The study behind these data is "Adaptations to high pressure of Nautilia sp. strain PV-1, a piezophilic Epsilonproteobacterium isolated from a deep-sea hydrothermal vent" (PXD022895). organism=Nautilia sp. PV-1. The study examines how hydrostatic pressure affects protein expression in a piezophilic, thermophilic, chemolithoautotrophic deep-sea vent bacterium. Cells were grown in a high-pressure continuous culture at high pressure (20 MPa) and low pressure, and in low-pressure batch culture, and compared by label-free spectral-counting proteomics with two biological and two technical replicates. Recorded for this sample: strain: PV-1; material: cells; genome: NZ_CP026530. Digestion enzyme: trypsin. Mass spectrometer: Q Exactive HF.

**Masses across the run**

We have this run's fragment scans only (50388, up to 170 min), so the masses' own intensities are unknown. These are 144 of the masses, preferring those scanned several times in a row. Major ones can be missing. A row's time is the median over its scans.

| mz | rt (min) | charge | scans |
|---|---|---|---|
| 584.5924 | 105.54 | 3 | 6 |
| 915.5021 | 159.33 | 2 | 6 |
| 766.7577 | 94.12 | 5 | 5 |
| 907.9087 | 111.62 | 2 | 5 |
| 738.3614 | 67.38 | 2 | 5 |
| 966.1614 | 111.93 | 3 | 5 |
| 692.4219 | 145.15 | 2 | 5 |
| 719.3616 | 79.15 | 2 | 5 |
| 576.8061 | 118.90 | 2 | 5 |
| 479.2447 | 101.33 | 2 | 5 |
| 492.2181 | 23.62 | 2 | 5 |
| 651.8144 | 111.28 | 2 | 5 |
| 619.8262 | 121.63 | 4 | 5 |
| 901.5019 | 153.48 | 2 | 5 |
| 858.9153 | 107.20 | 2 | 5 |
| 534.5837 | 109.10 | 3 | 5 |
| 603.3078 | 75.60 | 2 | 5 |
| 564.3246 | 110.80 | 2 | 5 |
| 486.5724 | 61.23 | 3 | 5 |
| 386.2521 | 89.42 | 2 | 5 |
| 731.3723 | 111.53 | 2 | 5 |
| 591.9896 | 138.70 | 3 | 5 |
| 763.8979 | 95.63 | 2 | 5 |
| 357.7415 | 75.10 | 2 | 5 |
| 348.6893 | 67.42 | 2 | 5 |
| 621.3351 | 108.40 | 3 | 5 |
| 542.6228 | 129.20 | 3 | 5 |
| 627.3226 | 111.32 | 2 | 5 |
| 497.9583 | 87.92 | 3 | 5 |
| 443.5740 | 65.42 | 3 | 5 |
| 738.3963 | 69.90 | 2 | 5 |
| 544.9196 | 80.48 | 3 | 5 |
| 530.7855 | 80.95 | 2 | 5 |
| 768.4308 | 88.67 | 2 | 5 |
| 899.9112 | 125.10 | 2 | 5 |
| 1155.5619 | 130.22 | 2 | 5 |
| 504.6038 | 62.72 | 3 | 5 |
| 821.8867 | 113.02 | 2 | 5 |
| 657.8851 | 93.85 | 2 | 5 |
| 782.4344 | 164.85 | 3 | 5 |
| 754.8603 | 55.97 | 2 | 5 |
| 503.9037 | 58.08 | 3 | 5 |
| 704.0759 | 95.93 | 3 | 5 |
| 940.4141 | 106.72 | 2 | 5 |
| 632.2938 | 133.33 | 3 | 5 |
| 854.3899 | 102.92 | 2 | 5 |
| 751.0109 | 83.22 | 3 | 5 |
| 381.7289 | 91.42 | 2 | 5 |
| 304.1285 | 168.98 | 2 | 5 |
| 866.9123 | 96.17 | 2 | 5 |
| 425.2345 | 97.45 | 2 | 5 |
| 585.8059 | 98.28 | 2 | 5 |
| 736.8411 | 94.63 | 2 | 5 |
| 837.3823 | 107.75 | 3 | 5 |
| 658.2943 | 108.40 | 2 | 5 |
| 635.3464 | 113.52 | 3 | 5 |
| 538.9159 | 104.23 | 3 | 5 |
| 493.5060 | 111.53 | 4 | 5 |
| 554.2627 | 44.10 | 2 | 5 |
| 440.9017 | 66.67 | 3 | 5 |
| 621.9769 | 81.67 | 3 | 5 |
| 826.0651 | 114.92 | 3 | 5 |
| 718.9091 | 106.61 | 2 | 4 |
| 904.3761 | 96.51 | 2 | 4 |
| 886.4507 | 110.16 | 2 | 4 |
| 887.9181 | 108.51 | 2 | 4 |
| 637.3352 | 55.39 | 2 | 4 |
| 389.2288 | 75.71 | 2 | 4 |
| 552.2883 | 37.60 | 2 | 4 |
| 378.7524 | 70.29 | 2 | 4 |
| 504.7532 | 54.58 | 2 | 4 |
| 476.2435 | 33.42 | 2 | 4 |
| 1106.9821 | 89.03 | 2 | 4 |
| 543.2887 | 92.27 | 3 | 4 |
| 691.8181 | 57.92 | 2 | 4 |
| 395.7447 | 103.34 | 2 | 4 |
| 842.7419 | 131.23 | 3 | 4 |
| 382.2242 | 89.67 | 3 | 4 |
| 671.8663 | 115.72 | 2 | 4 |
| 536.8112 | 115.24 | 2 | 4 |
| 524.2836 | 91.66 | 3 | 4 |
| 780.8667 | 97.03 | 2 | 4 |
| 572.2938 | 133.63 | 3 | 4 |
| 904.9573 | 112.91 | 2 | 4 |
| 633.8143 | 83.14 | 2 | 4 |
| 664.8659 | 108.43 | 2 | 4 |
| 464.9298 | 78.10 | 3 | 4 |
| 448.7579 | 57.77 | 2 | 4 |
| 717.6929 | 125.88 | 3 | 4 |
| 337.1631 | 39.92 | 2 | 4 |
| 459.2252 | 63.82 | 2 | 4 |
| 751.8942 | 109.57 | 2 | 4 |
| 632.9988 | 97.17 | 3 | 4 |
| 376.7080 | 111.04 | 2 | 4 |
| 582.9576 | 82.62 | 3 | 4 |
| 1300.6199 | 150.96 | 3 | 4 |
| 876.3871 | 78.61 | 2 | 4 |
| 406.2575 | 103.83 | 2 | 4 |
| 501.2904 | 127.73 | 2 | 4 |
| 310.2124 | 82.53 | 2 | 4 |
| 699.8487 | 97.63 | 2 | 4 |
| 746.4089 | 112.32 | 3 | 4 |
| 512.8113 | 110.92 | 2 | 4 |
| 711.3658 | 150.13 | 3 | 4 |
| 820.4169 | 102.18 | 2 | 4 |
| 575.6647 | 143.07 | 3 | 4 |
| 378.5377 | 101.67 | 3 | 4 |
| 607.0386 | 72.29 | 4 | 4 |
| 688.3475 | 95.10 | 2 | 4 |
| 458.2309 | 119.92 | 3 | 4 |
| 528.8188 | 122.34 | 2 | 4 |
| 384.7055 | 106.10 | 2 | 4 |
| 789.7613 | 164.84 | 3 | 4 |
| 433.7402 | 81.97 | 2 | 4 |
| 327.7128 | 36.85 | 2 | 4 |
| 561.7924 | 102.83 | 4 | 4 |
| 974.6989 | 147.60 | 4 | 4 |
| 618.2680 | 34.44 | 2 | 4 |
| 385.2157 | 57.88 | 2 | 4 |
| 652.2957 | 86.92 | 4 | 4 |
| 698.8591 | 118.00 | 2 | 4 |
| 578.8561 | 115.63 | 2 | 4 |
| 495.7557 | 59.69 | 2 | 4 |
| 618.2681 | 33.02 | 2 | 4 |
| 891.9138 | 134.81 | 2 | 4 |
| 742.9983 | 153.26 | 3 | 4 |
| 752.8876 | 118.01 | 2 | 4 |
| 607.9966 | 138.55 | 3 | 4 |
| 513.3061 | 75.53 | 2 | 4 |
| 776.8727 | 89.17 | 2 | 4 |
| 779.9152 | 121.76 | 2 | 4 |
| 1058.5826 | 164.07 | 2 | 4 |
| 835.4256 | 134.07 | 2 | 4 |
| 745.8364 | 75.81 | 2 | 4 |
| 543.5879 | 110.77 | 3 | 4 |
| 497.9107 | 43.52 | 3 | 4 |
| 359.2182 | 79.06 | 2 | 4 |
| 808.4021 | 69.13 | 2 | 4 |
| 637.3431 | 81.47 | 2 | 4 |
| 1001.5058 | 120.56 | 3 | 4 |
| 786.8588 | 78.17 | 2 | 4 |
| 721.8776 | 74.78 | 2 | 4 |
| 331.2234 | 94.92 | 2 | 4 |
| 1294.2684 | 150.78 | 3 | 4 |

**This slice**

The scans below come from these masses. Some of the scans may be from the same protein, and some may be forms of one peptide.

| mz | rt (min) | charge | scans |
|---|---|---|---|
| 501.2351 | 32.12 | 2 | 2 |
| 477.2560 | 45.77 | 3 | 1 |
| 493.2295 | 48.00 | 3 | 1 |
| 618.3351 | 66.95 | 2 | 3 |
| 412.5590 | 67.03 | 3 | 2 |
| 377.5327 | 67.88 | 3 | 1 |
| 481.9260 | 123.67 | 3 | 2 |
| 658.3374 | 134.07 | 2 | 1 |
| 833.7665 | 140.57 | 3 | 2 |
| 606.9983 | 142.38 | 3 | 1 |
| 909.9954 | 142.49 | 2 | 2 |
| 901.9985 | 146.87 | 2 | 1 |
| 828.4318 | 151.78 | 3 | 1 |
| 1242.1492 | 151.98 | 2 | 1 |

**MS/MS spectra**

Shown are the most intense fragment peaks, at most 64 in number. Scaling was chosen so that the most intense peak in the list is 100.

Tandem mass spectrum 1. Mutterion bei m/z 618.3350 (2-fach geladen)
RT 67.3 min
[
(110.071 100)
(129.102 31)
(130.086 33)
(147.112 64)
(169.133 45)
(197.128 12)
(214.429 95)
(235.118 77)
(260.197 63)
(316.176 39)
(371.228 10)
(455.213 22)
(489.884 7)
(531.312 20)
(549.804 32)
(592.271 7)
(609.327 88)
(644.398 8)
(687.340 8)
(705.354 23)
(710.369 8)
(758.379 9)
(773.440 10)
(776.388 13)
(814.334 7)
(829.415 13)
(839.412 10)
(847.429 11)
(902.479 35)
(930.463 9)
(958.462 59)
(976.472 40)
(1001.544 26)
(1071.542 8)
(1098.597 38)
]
Interpreted peaks: 147.112 (y1), 260.197 (y2), 531.312 (y5), 644.398 (y6), 773.440 (y7), 902.479 (y8), 1001.544 (y9), 1098.597 (y10), 549.804 (y10++), 235.118 (b2), 592.271 (b5), 705.354 (b6), 776.388 (b7), 847.429 (b8), 976.472 (b9), 129.102 (y1-H2O), 130.086 (y1-NH3), 371.228 (y3-H2O), 316.176 (b3-H2O), 687.340 (b6-H2O), 758.379 (b7-H2O), 829.415 (b8-H2O), 958.462 (b9-H2O), 1071.542 (b10-H2O), 609.327 (p-H2O++), 169.133 (internal-PV-CO), 197.128 (internal-PV), 455.213 (internal-PVEE), 110.071 (imm H)
Match: HPVEEIAAEIK
Certainty: 0.99
Protein: Aminotransferase (NAMH_1684, B9L6S6, Nautilia profundicola)

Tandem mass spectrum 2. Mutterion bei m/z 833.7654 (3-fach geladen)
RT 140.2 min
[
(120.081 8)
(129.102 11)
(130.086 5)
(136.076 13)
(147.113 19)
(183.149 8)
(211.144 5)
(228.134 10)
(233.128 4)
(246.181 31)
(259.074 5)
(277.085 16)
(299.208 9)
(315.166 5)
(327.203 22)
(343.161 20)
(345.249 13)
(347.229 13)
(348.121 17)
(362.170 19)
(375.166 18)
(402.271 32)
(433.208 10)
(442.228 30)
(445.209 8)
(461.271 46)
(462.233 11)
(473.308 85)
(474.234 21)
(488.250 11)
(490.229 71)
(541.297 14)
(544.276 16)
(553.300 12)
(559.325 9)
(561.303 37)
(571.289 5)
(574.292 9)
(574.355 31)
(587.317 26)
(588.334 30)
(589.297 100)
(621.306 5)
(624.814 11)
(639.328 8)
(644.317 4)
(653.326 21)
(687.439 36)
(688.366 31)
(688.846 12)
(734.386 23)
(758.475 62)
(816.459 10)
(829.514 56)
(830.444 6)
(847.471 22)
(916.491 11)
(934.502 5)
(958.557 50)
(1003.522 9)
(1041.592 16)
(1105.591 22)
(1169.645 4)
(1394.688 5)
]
Interpreted peaks: none
Match: no reliable match

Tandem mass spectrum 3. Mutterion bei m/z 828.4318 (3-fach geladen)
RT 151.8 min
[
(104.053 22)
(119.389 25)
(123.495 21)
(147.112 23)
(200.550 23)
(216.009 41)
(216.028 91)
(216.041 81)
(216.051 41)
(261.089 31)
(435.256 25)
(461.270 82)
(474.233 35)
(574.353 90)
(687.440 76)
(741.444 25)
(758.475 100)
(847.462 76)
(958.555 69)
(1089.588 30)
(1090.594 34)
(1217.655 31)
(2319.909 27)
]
Interpreted peaks: none
Match: unassigned

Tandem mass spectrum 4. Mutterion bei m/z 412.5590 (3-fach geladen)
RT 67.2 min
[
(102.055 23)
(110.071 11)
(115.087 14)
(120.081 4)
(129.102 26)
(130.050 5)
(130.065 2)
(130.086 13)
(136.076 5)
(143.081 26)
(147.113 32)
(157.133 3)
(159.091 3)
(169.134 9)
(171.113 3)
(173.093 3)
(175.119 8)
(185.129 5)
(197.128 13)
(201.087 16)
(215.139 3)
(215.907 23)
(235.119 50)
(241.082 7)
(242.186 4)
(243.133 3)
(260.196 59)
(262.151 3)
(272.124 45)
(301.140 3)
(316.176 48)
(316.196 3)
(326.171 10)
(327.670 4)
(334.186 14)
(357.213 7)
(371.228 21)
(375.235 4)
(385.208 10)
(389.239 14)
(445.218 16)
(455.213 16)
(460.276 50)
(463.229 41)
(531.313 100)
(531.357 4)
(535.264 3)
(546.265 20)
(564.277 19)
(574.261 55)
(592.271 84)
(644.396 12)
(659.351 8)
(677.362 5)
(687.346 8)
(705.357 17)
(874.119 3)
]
The same neutral mass as scan 1, at another charge and at about the same time. Recurring here: that scan's b2, b5, b6, y1, y2, y5 and y6.
Interpreted peaks: 147.113 (y1), 260.196 (y2), 389.239 (y3), 460.276 (y4), 531.313 (y5), 644.396 (y6), 235.119 (b2), 334.186 (b3), 463.229 (b4), 592.271 (b5), 705.357 (b6), 129.102 (y1-H2O), 130.086 (y1-NH3), 242.186 (y2-H2O), 371.228 (y3-H2O), 316.176 (b3-H2O), 445.218 (b4-H2O), 574.261 (b5-H2O), 687.346 (b6-H2O), 564.277 (a5), 677.362 (a6), 115.087 (internal-AA-CO), 143.081 (internal-AA), 157.133 (internal-IA-CO), 169.134 (internal-PV-CO), 173.093 (internal-AE-CO), 185.129 (internal-IA), 197.128 (internal-PV), 201.087 (internal-AE), 215.139 (internal-EI-CO), 243.133 (internal-EI), 272.124 (internal-AAE), 326.171 (internal-PVE), 385.208 (internal-EIAA), 455.213 (internal-PVEE), 102.055 (imm E), 110.071 (imm H)
Match: HPVEEIAAEIK
Certainty: 0.99
Protein: Aminotransferase (NAMH_1684, B9L6S6, Nautilia profundicola)

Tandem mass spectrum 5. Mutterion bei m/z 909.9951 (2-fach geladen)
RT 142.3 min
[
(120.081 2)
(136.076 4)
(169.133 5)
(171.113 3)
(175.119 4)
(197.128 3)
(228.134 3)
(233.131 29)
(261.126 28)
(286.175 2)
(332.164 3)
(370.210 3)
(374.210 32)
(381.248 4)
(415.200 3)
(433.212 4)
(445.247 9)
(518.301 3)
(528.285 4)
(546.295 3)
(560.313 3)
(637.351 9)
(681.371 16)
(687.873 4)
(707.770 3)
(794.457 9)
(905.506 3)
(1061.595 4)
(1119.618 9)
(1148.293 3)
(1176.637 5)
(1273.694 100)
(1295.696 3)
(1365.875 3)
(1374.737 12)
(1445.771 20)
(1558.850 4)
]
Interpreted peaks: 175.119 (y1), 681.371 (y5), 794.457 (y6), 1119.618 (y9), 560.313 (y9++), 1176.637 (y10), 1273.694 (y11), 637.351 (y11++), 1374.737 (y12), 687.873 (y12++), 1445.771 (y13), 1558.850 (y14), 261.126 (b2), 374.210 (b3), 445.247 (b4), 546.295 (b5), 197.128 (b2-CH4SO), 381.248 (b4-CH4SO), 528.285 (b5-H2O), 233.131 (a2), 518.301 (a5), 286.175 (internal-LAT), 120.081 (imm F), 136.076 (imm Y)
Match: M(+15.99)ILATPGPVEIPYFVR
Certainty: 0.99
Protein: Aminotransferase (NAMH_1684, B9L6S6, Nautilia profundicola)

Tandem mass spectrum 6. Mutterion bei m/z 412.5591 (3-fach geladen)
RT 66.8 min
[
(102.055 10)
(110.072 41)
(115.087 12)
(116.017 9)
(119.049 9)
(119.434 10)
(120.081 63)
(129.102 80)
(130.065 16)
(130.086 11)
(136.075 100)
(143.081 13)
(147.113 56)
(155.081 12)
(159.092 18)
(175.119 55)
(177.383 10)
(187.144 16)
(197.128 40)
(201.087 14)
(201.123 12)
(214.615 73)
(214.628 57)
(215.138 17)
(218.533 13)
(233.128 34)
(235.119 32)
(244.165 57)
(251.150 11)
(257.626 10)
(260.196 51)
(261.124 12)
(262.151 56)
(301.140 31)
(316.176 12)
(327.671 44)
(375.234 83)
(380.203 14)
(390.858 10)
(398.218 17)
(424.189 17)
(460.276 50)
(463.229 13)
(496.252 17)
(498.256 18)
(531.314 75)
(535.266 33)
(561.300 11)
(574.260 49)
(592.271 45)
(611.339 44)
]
The same neutral mass as scan 1, at another charge and at about the same time. The peaks in common include that scan's b2, b5, y1, y2 and y5.
Interpreted peaks: 147.113 (y1), 260.196 (y2), 460.276 (y4), 531.314 (y5), 235.119 (b2), 463.229 (b4), 592.271 (b5), 129.102 (y1-H2O), 130.086 (y1-NH3), 316.176 (b3-H2O), 574.260 (b5-H2O), 102.055 (imm E), 110.072 (imm H)
Match: HPVEEIAAEIK
Certainty: 0.99
Protein: Aminotransferase (NAMH_1684, B9L6S6, Nautilia profundicola)

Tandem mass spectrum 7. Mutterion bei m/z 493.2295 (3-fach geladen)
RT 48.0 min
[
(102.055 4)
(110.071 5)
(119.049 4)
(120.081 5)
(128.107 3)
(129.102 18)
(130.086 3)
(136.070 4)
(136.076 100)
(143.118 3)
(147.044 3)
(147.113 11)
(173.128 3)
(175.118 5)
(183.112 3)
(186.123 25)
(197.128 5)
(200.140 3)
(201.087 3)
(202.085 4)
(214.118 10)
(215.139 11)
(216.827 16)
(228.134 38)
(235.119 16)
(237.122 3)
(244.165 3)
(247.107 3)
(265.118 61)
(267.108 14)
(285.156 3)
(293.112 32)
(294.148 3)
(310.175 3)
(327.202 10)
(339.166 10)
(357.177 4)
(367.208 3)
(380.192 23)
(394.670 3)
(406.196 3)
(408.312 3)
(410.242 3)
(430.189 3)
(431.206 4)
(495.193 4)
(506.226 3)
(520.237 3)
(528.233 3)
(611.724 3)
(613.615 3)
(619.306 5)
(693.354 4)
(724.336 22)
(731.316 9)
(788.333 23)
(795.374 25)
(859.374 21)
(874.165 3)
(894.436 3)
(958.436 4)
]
Interpreted peaks: 147.113 (y1), 294.148 (y2), 431.206 (y3), 731.316 (y6), 788.333 (y7), 394.670 (y7++), 859.374 (y8), 430.189 (y8++), 958.436 (y9), 293.112 (b2), 406.196 (b3), 520.237 (b4), 619.306 (b5), 129.102 (y1-H2O), 130.086 (y1-NH3), 367.208 (y3-CH4SO), 724.336 (y7-CH4SO), 795.374 (y8-CH4SO), 894.436 (y9-CH4SO), 265.118 (a2), 186.123 (internal-NV-CO), 200.140 (internal-IN-CO), 214.118 (internal-NV), 228.134 (internal-IN), 285.156 (internal-NVA), 327.202 (internal-INV), 339.166 (internal-EIN-H2O), 357.177 (internal-EIN), 102.055 (imm E), 110.071 (imm H), 136.076 (imm Y)
Match: YEINVAGGQDHM(+15.99)K
Certainty: 0.99
Protein: Aminotransferase (NAMH_1684, B9L6S6, Nautilia profundicola)

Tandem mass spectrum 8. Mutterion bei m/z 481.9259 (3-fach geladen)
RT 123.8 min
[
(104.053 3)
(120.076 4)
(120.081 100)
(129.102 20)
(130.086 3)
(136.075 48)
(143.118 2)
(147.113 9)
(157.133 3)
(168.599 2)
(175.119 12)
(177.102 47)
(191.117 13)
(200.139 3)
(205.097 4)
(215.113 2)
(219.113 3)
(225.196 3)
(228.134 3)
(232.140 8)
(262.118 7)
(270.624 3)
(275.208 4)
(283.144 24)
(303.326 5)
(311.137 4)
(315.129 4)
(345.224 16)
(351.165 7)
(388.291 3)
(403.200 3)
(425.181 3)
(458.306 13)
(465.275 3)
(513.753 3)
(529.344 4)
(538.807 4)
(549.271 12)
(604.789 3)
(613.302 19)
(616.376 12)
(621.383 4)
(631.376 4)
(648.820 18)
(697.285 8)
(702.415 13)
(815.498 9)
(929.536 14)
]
Interpreted peaks: 147.113 (y1), 275.208 (y2), 388.291 (y3), 631.376 (y5), 702.415 (y6), 815.498 (y7), 929.536 (y8), 465.275 (y8++), 538.807 (y9++), 205.097 (b2), 129.102 (y1-H2O), 130.086 (y1-NH3), 177.102 (a2), 200.139 (internal-NL-CO), 228.134 (internal-NL), 262.118 (internal-FN), 283.144 (internal-FY-CO), 311.137 (internal-FY), 315.129 (internal-ANE), 425.181 (internal-YFN), 120.081 (imm F), 136.075 (imm Y)
Match: GFYFNLANEIKK
Certainty: 0.99
Protein: Aminotransferase (NAMH_1684, B9L6S6, Nautilia profundicola)

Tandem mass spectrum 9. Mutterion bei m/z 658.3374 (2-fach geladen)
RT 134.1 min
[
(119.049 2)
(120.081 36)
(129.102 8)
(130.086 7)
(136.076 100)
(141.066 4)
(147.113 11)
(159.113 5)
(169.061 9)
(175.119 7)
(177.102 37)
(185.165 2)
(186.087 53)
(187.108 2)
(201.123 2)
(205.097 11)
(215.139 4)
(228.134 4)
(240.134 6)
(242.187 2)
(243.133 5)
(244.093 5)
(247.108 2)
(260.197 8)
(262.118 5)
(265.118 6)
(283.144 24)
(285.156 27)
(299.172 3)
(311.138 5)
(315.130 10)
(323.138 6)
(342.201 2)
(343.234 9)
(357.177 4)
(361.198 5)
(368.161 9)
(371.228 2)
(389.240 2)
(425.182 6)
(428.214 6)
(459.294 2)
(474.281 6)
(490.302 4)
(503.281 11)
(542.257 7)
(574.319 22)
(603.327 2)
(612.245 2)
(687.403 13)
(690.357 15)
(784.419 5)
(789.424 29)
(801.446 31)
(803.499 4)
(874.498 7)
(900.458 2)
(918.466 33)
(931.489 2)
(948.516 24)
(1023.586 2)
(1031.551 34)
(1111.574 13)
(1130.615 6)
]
Compared with scan 8, the neutral mass is about 128.10 Da lighter. Recurring here: scan 8's b2 and y1. Moved by the same mass: scan 8's y3 to 260.197 (y2 here), y5 to 503.281 (y4 here), y6 to 574.319 (y5 here), y7 to 687.403 (y6 here), y8 to 801.446 (y7 here).
Interpreted peaks: 147.113 (y1), 260.197 (y2), 389.240 (y3), 503.281 (y4), 574.319 (y5), 687.403 (y6), 801.446 (y7), 948.516 (y8), 1111.574 (y9), 205.097 (b2), 368.161 (b3), 129.102 (y1-H2O), 130.086 (y1-NH3), 242.187 (y2-H2O), 371.228 (y3-H2O), 784.419 (y7-NH3), 931.489 (y8-NH3), 612.245 (b5-NH3), 177.102 (a2), 215.139 (internal-EI-CO), 228.134 (internal-NL), 243.133 (internal-EI), 244.093 (internal-NE), 262.118 (internal-FN), 283.144 (internal-FY-CO), 299.172 (internal-NLA), 311.138 (internal-FY), 315.130 (internal-ANE), 357.177 (internal-NEI), 425.182 (internal-YFN), 428.214 (internal-LANE), 120.081 (imm F), 136.076 (imm Y)
Match: GFYFNLANEIK
Certainty: 0.99
Protein: Aminotransferase (NAMH_1684, B9L6S6, Nautilia profundicola)
Probably co-isolated: ANVLEVSELWR [z=2] - 175.119 (y1), 186.087 (b2), 285.156 (b3), 361.198 (y2), 474.281 (y3), 603.327 (y4), 690.357 (y5), 789.424 (y6), 918.466 (y7), 1031.551 (y8), 1130.615 (y9)

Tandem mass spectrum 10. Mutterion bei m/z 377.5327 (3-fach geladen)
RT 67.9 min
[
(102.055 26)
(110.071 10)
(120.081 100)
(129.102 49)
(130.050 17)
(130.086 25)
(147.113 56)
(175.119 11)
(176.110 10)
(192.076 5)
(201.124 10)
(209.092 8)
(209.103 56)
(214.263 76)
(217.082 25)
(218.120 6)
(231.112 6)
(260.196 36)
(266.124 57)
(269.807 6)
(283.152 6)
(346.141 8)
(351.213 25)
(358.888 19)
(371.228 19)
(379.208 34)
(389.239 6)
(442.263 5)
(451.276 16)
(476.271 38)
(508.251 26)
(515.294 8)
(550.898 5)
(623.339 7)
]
Interpreted peaks: 147.113 (y1), 260.196 (y2), 389.239 (y3), 476.271 (y4), 623.339 (y5), 209.103 (b2), 266.124 (b3), 379.208 (b4), 508.251 (b5), 129.102 (y1-H2O), 130.086 (y1-NH3), 371.228 (y3-H2O), 351.213 (a4), 217.082 (internal-SE), 102.055 (imm E), 110.071 (imm H), 120.081 (imm F)
Match: AHGIEFSEIK
Certainty: 0.99
Protein: Aminotransferase (NAMH_1684, B9L6S6, Nautilia profundicola)

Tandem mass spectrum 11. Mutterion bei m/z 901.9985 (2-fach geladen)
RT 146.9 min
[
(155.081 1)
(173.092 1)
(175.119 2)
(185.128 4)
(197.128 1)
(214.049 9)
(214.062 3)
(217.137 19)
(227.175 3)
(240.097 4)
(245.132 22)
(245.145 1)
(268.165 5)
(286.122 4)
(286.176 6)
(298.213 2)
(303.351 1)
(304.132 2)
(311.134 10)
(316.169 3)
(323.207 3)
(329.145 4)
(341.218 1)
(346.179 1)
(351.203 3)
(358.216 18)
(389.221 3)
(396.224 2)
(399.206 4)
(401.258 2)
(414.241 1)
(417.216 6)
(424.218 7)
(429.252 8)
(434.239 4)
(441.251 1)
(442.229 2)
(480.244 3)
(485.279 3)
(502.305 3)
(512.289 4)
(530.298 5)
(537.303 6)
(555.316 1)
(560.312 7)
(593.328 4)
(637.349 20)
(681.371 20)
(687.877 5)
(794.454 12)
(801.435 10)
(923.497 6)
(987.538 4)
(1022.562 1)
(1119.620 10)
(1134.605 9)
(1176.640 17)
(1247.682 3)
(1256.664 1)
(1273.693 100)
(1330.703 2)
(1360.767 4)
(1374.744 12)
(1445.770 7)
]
Relative to scan 5, the neutral mass is about 15.99 Da lighter. The peaks in common include scan 5's y9, y9++, y10, y11, y11++, y12, y12++ and y13. Shifted by that mass: scan 5's b2 to 245.132, b3 to 358.216, b4 to 429.252, b5 to 530.298.
Interpreted peaks: 175.119 (y1), 681.371 (y5), 794.454 (y6), 923.497 (y7), 1022.562 (y8), 1119.620 (y9), 560.312 (y9++), 1176.640 (y10), 1273.693 (y11), 637.349 (y11++), 1374.744 (y12), 687.877 (y12++), 1445.770 (y13), 245.132 (b2), 358.216 (b3), 429.252 (b4), 530.298 (b5), 1256.664 (y11-NH3), 512.289 (b5-H2O), 217.137 (a2), 401.258 (a4), 502.305 (a5), 155.081 (internal-PG), 173.092 (internal-AT), 185.128 (internal-LA), 197.128 (internal-PV), 227.175 (internal-IL), 268.165 (internal-LAT-H2O), 286.176 (internal-LAT), 298.213 (internal-ILA), 351.203 (internal-PGPV), 480.244 (internal-PGPVE), 593.328 (internal-PGPVEI)
Match: MILATPGPVEIPYFVR
Certainty: 0.99
Protein: Aminotransferase (NAMH_1684, B9L6S6, Nautilia profundicola)

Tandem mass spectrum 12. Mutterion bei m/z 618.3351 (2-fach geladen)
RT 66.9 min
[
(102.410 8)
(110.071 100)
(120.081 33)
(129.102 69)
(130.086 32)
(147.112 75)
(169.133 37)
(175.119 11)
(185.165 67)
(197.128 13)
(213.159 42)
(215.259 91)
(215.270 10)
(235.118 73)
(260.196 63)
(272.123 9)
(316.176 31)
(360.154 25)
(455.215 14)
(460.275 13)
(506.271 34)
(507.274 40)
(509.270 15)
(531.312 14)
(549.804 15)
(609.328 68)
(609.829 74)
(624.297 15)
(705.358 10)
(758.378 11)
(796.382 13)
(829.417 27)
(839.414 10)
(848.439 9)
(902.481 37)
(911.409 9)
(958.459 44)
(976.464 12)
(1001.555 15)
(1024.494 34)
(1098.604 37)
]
Same neutral mass as scan 6, at another charge and at about the same time. Shared peaks include that scan's b2, y1, y2, y4 and y5.
Interpreted peaks: 147.112 (y1), 260.196 (y2), 460.275 (y4), 531.312 (y5), 902.481 (y8), 1001.555 (y9), 1098.604 (y10), 549.804 (y10++), 235.118 (b2), 705.358 (b6), 976.464 (b9), 129.102 (y1-H2O), 130.086 (y1-NH3), 316.176 (b3-H2O), 758.378 (b7-H2O), 829.417 (b8-H2O), 958.459 (b9-H2O), 609.328 (p-H2O++), 169.133 (internal-PV-CO), 197.128 (internal-PV), 272.123 (internal-AAE), 455.215 (internal-PVEE), 110.071 (imm H), 609.829 (p-H2O++ 13C)
Match: HPVEEIAAEIK
Certainty: 0.99
Protein: Aminotransferase (NAMH_1684, B9L6S6, Nautilia profundicola)

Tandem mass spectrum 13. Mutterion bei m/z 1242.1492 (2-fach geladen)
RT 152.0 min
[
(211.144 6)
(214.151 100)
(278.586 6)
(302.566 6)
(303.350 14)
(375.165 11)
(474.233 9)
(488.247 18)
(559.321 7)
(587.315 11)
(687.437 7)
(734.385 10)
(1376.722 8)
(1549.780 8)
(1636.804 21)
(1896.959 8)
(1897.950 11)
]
Interpreted peaks: none
Match: not identified

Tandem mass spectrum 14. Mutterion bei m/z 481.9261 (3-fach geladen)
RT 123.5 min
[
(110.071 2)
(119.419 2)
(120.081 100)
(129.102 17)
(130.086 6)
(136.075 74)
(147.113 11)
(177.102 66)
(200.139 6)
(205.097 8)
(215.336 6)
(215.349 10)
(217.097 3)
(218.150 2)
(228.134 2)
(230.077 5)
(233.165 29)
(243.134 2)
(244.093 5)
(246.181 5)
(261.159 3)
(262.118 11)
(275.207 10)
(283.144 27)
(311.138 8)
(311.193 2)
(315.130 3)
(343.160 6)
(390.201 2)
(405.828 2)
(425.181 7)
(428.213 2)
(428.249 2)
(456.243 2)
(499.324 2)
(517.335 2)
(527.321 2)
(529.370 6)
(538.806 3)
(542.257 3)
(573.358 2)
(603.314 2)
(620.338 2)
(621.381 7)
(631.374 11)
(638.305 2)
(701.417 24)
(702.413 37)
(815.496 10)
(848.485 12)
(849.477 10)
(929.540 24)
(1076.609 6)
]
The same precursor as scan 8 and at about the same time. Recurring here: scan 8's b2, y1, y2, y5, y6, y7, y8 and y9++.
Interpreted peaks: 147.113 (y1), 275.207 (y2), 517.335 (y4), 631.374 (y5), 702.413 (y6), 815.496 (y7), 929.540 (y8), 1076.609 (y9), 538.806 (y9++), 620.338 (y10++), 205.097 (b2), 129.102 (y1-H2O), 130.086 (y1-NH3), 499.324 (y4-H2O), 177.102 (a2), 200.139 (internal-NL-CO), 228.134 (internal-NL), 243.134 (internal-EI), 244.093 (internal-NE), 262.118 (internal-FN), 283.144 (internal-FY-CO), 311.138 (internal-FY), 315.130 (internal-ANE), 425.181 (internal-YFN), 428.213 (internal-LANE), 120.081 (imm F), 136.075 (imm Y)
Match: GFYFNLANEIKK
Certainty: 0.99
Protein: Aminotransferase (NAMH_1684, B9L6S6, Nautilia profundicola)

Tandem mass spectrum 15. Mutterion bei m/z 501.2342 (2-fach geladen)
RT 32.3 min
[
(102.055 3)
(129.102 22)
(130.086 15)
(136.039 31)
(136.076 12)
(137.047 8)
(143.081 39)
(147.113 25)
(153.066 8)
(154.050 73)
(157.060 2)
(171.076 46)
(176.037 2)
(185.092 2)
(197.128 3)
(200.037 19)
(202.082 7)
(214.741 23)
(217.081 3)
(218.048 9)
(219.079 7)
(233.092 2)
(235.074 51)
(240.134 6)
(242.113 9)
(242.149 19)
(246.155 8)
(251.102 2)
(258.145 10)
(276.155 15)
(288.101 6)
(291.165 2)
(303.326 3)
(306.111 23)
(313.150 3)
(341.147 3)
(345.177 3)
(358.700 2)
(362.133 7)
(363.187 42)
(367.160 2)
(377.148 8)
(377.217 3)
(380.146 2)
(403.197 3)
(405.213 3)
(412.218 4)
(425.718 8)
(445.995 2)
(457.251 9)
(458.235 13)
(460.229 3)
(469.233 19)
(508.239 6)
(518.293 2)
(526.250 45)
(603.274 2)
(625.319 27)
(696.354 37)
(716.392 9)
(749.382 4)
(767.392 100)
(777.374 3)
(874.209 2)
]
Interpreted peaks: 147.113 (y1), 276.155 (y2), 363.187 (y3), 526.250 (y4), 625.319 (y5), 696.354 (y6), 767.392 (y7), 235.074 (b2), 306.111 (b3), 377.148 (b4), 129.102 (y1-H2O), 130.086 (y1-NH3), 258.145 (y2-H2O), 345.177 (y3-H2O), 508.239 (y4-H2O), 749.382 (y7-H2O), 171.076 (b2-CH4SO), 242.113 (b3-CH4SO), 288.101 (b3-H2O), 313.150 (b4-CH4SO), 412.218 (b5-CH4SO), 469.233 (p-CH4SO++), 143.081 (internal-AA), 217.081 (internal-SE), 219.079 (internal-M(+15.99)A), 233.092 (internal-YS-H2O), 242.149 (internal-AAV), 251.102 (internal-YS), 362.133 (internal-YSE-H2O), 380.146 (internal-YSE), 405.213 (internal-AAVY), 102.055 (imm E), 136.076 (imm Y)
Match: SM(+15.99)AAVYSEK
Certainty: 0.99
Protein: Aminotransferase (NAMH_1684, B9L6S6, Nautilia profundicola)

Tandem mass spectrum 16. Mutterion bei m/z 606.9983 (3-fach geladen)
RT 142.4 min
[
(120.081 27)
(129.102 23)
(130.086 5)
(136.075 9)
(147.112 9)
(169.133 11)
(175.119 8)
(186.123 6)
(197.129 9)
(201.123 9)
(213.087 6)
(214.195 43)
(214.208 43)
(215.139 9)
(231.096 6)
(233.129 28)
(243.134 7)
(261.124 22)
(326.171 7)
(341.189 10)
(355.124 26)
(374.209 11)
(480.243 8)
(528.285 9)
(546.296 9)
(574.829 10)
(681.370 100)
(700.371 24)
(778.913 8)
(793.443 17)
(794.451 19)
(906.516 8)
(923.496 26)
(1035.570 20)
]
The same neutral mass as scan 5, at another charge and at about the same time. Recurring here: scan 5's b2, b3, b5, y1, y5 and y6.
Interpreted peaks: 175.119 (y1), 681.370 (y5), 341.189 (y5++), 794.451 (y6), 923.496 (y7), 261.124 (b2), 374.209 (b3), 546.296 (b5), 700.371 (b7), 197.129 (b2-CH4SO), 528.285 (b5-H2O), 233.129 (a2), 215.139 (internal-EI-CO), 243.134 (internal-EI), 326.171 (internal-PVE), 480.243 (internal-PGPVE), 120.081 (imm F), 136.075 (imm Y)
Match: M(+15.99)ILATPGPVEIPYFVR
Certainty: 0.99
Protein: Aminotransferase (NAMH_1684, B9L6S6, Nautilia profundicola)

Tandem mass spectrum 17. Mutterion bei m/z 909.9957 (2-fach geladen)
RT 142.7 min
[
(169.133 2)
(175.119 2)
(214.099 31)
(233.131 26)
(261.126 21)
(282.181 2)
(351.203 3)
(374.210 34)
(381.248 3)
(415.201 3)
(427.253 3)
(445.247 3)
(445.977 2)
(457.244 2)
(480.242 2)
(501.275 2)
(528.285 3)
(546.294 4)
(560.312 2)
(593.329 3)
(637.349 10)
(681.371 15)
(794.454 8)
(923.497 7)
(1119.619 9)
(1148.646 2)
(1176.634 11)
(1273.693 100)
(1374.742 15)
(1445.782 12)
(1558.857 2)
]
Same precursor as scan 5 and at about the same time. The peaks in common include that scan's y9, y9++, y10, y11, y11++, y12, y13 and y14.
Interpreted peaks: 175.119 (y1), 681.371 (y5), 794.454 (y6), 923.497 (y7), 1119.619 (y9), 560.312 (y9++), 1176.634 (y10), 1273.693 (y11), 637.349 (y11++), 1374.742 (y12), 1445.782 (y13), 1558.857 (y14), 261.126 (b2), 374.210 (b3), 445.247 (b4), 546.294 (b5), 381.248 (b4-CH4SO), 528.285 (b5-H2O), 233.131 (a2), 351.203 (internal-PGPV), 480.242 (internal-PGPVE), 593.329 (internal-PGPVEI)
Match: M(+15.99)ILATPGPVEIPYFVR
Certainty: 0.99
Protein: Aminotransferase (NAMH_1684, B9L6S6, Nautilia profundicola)

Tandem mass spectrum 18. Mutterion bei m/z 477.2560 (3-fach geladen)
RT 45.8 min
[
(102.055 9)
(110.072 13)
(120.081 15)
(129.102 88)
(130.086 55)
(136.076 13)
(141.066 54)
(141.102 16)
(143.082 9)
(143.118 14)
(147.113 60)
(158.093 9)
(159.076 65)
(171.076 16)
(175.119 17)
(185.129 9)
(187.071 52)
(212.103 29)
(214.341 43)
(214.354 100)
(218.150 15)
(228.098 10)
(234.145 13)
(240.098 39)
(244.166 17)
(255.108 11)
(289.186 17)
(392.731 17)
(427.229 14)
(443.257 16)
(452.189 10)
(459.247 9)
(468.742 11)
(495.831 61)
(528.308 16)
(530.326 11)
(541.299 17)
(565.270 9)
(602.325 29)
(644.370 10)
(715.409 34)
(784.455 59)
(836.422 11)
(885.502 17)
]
Interpreted peaks: 147.113 (y1), 244.166 (y2), 784.455 (y7), 392.731 (y7++), 885.502 (y8), 443.257 (y8++), 528.308 (y10++), 187.071 (b2), 129.102 (y1-H2O), 130.086 (y1-NH3), 159.076 (a2), 541.299 (internal-PDKVT), 102.055 (imm E)
Match: GESTGITPDKVTPK
Certainty: 0.90
Protein: K+ transporter Trk (NAMH_0238, B9L7Q4, Nautilia profundicola)

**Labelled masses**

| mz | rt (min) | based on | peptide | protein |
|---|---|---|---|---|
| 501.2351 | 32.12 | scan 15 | SM(+15.99)AAVYSEK | Aminotransferase (B9L6S6) |
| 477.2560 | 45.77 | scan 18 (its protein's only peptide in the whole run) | GESTGITPDKVTPK | K+ transporter Trk (B9L7Q4) (rests on one peptide) |
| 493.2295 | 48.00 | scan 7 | YEINVAGGQDHM(+15.99)K | Aminotransferase (B9L6S6) |
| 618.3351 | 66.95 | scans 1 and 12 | HPVEEIAAEIK | Aminotransferase (B9L6S6) |
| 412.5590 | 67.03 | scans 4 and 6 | HPVEEIAAEIK | Aminotransferase (B9L6S6) |
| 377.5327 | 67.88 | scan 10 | AHGIEFSEIK | Aminotransferase (B9L6S6) |
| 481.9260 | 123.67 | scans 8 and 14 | GFYFNLANEIKK | Aminotransferase (B9L6S6) |
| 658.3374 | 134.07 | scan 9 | GFYFNLANEIK | Aminotransferase (B9L6S6) |
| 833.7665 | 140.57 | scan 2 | no label | - |
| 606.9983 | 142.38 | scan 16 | M(+15.99)ILATPGPVEIPYFVR | Aminotransferase (B9L6S6) |
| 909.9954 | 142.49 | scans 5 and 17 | M(+15.99)ILATPGPVEIPYFVR | Aminotransferase (B9L6S6) |
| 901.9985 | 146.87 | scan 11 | MILATPGPVEIPYFVR | Aminotransferase (B9L6S6) |
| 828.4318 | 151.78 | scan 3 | no label | - |
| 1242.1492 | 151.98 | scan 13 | no label | - |

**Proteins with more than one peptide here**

- Scans 1, 4, 5, 6, 7, 8, 9, 10, 11, 12, 14, 15, 16 and 17: 7 peptides of Aminotransferase (NAMH_1684, B9L6S6, Nautilia profundicola). These scans cover residues 1-16, 92-101, 139-149, 210-221, 284-292 and 304-316 of its 364 residues.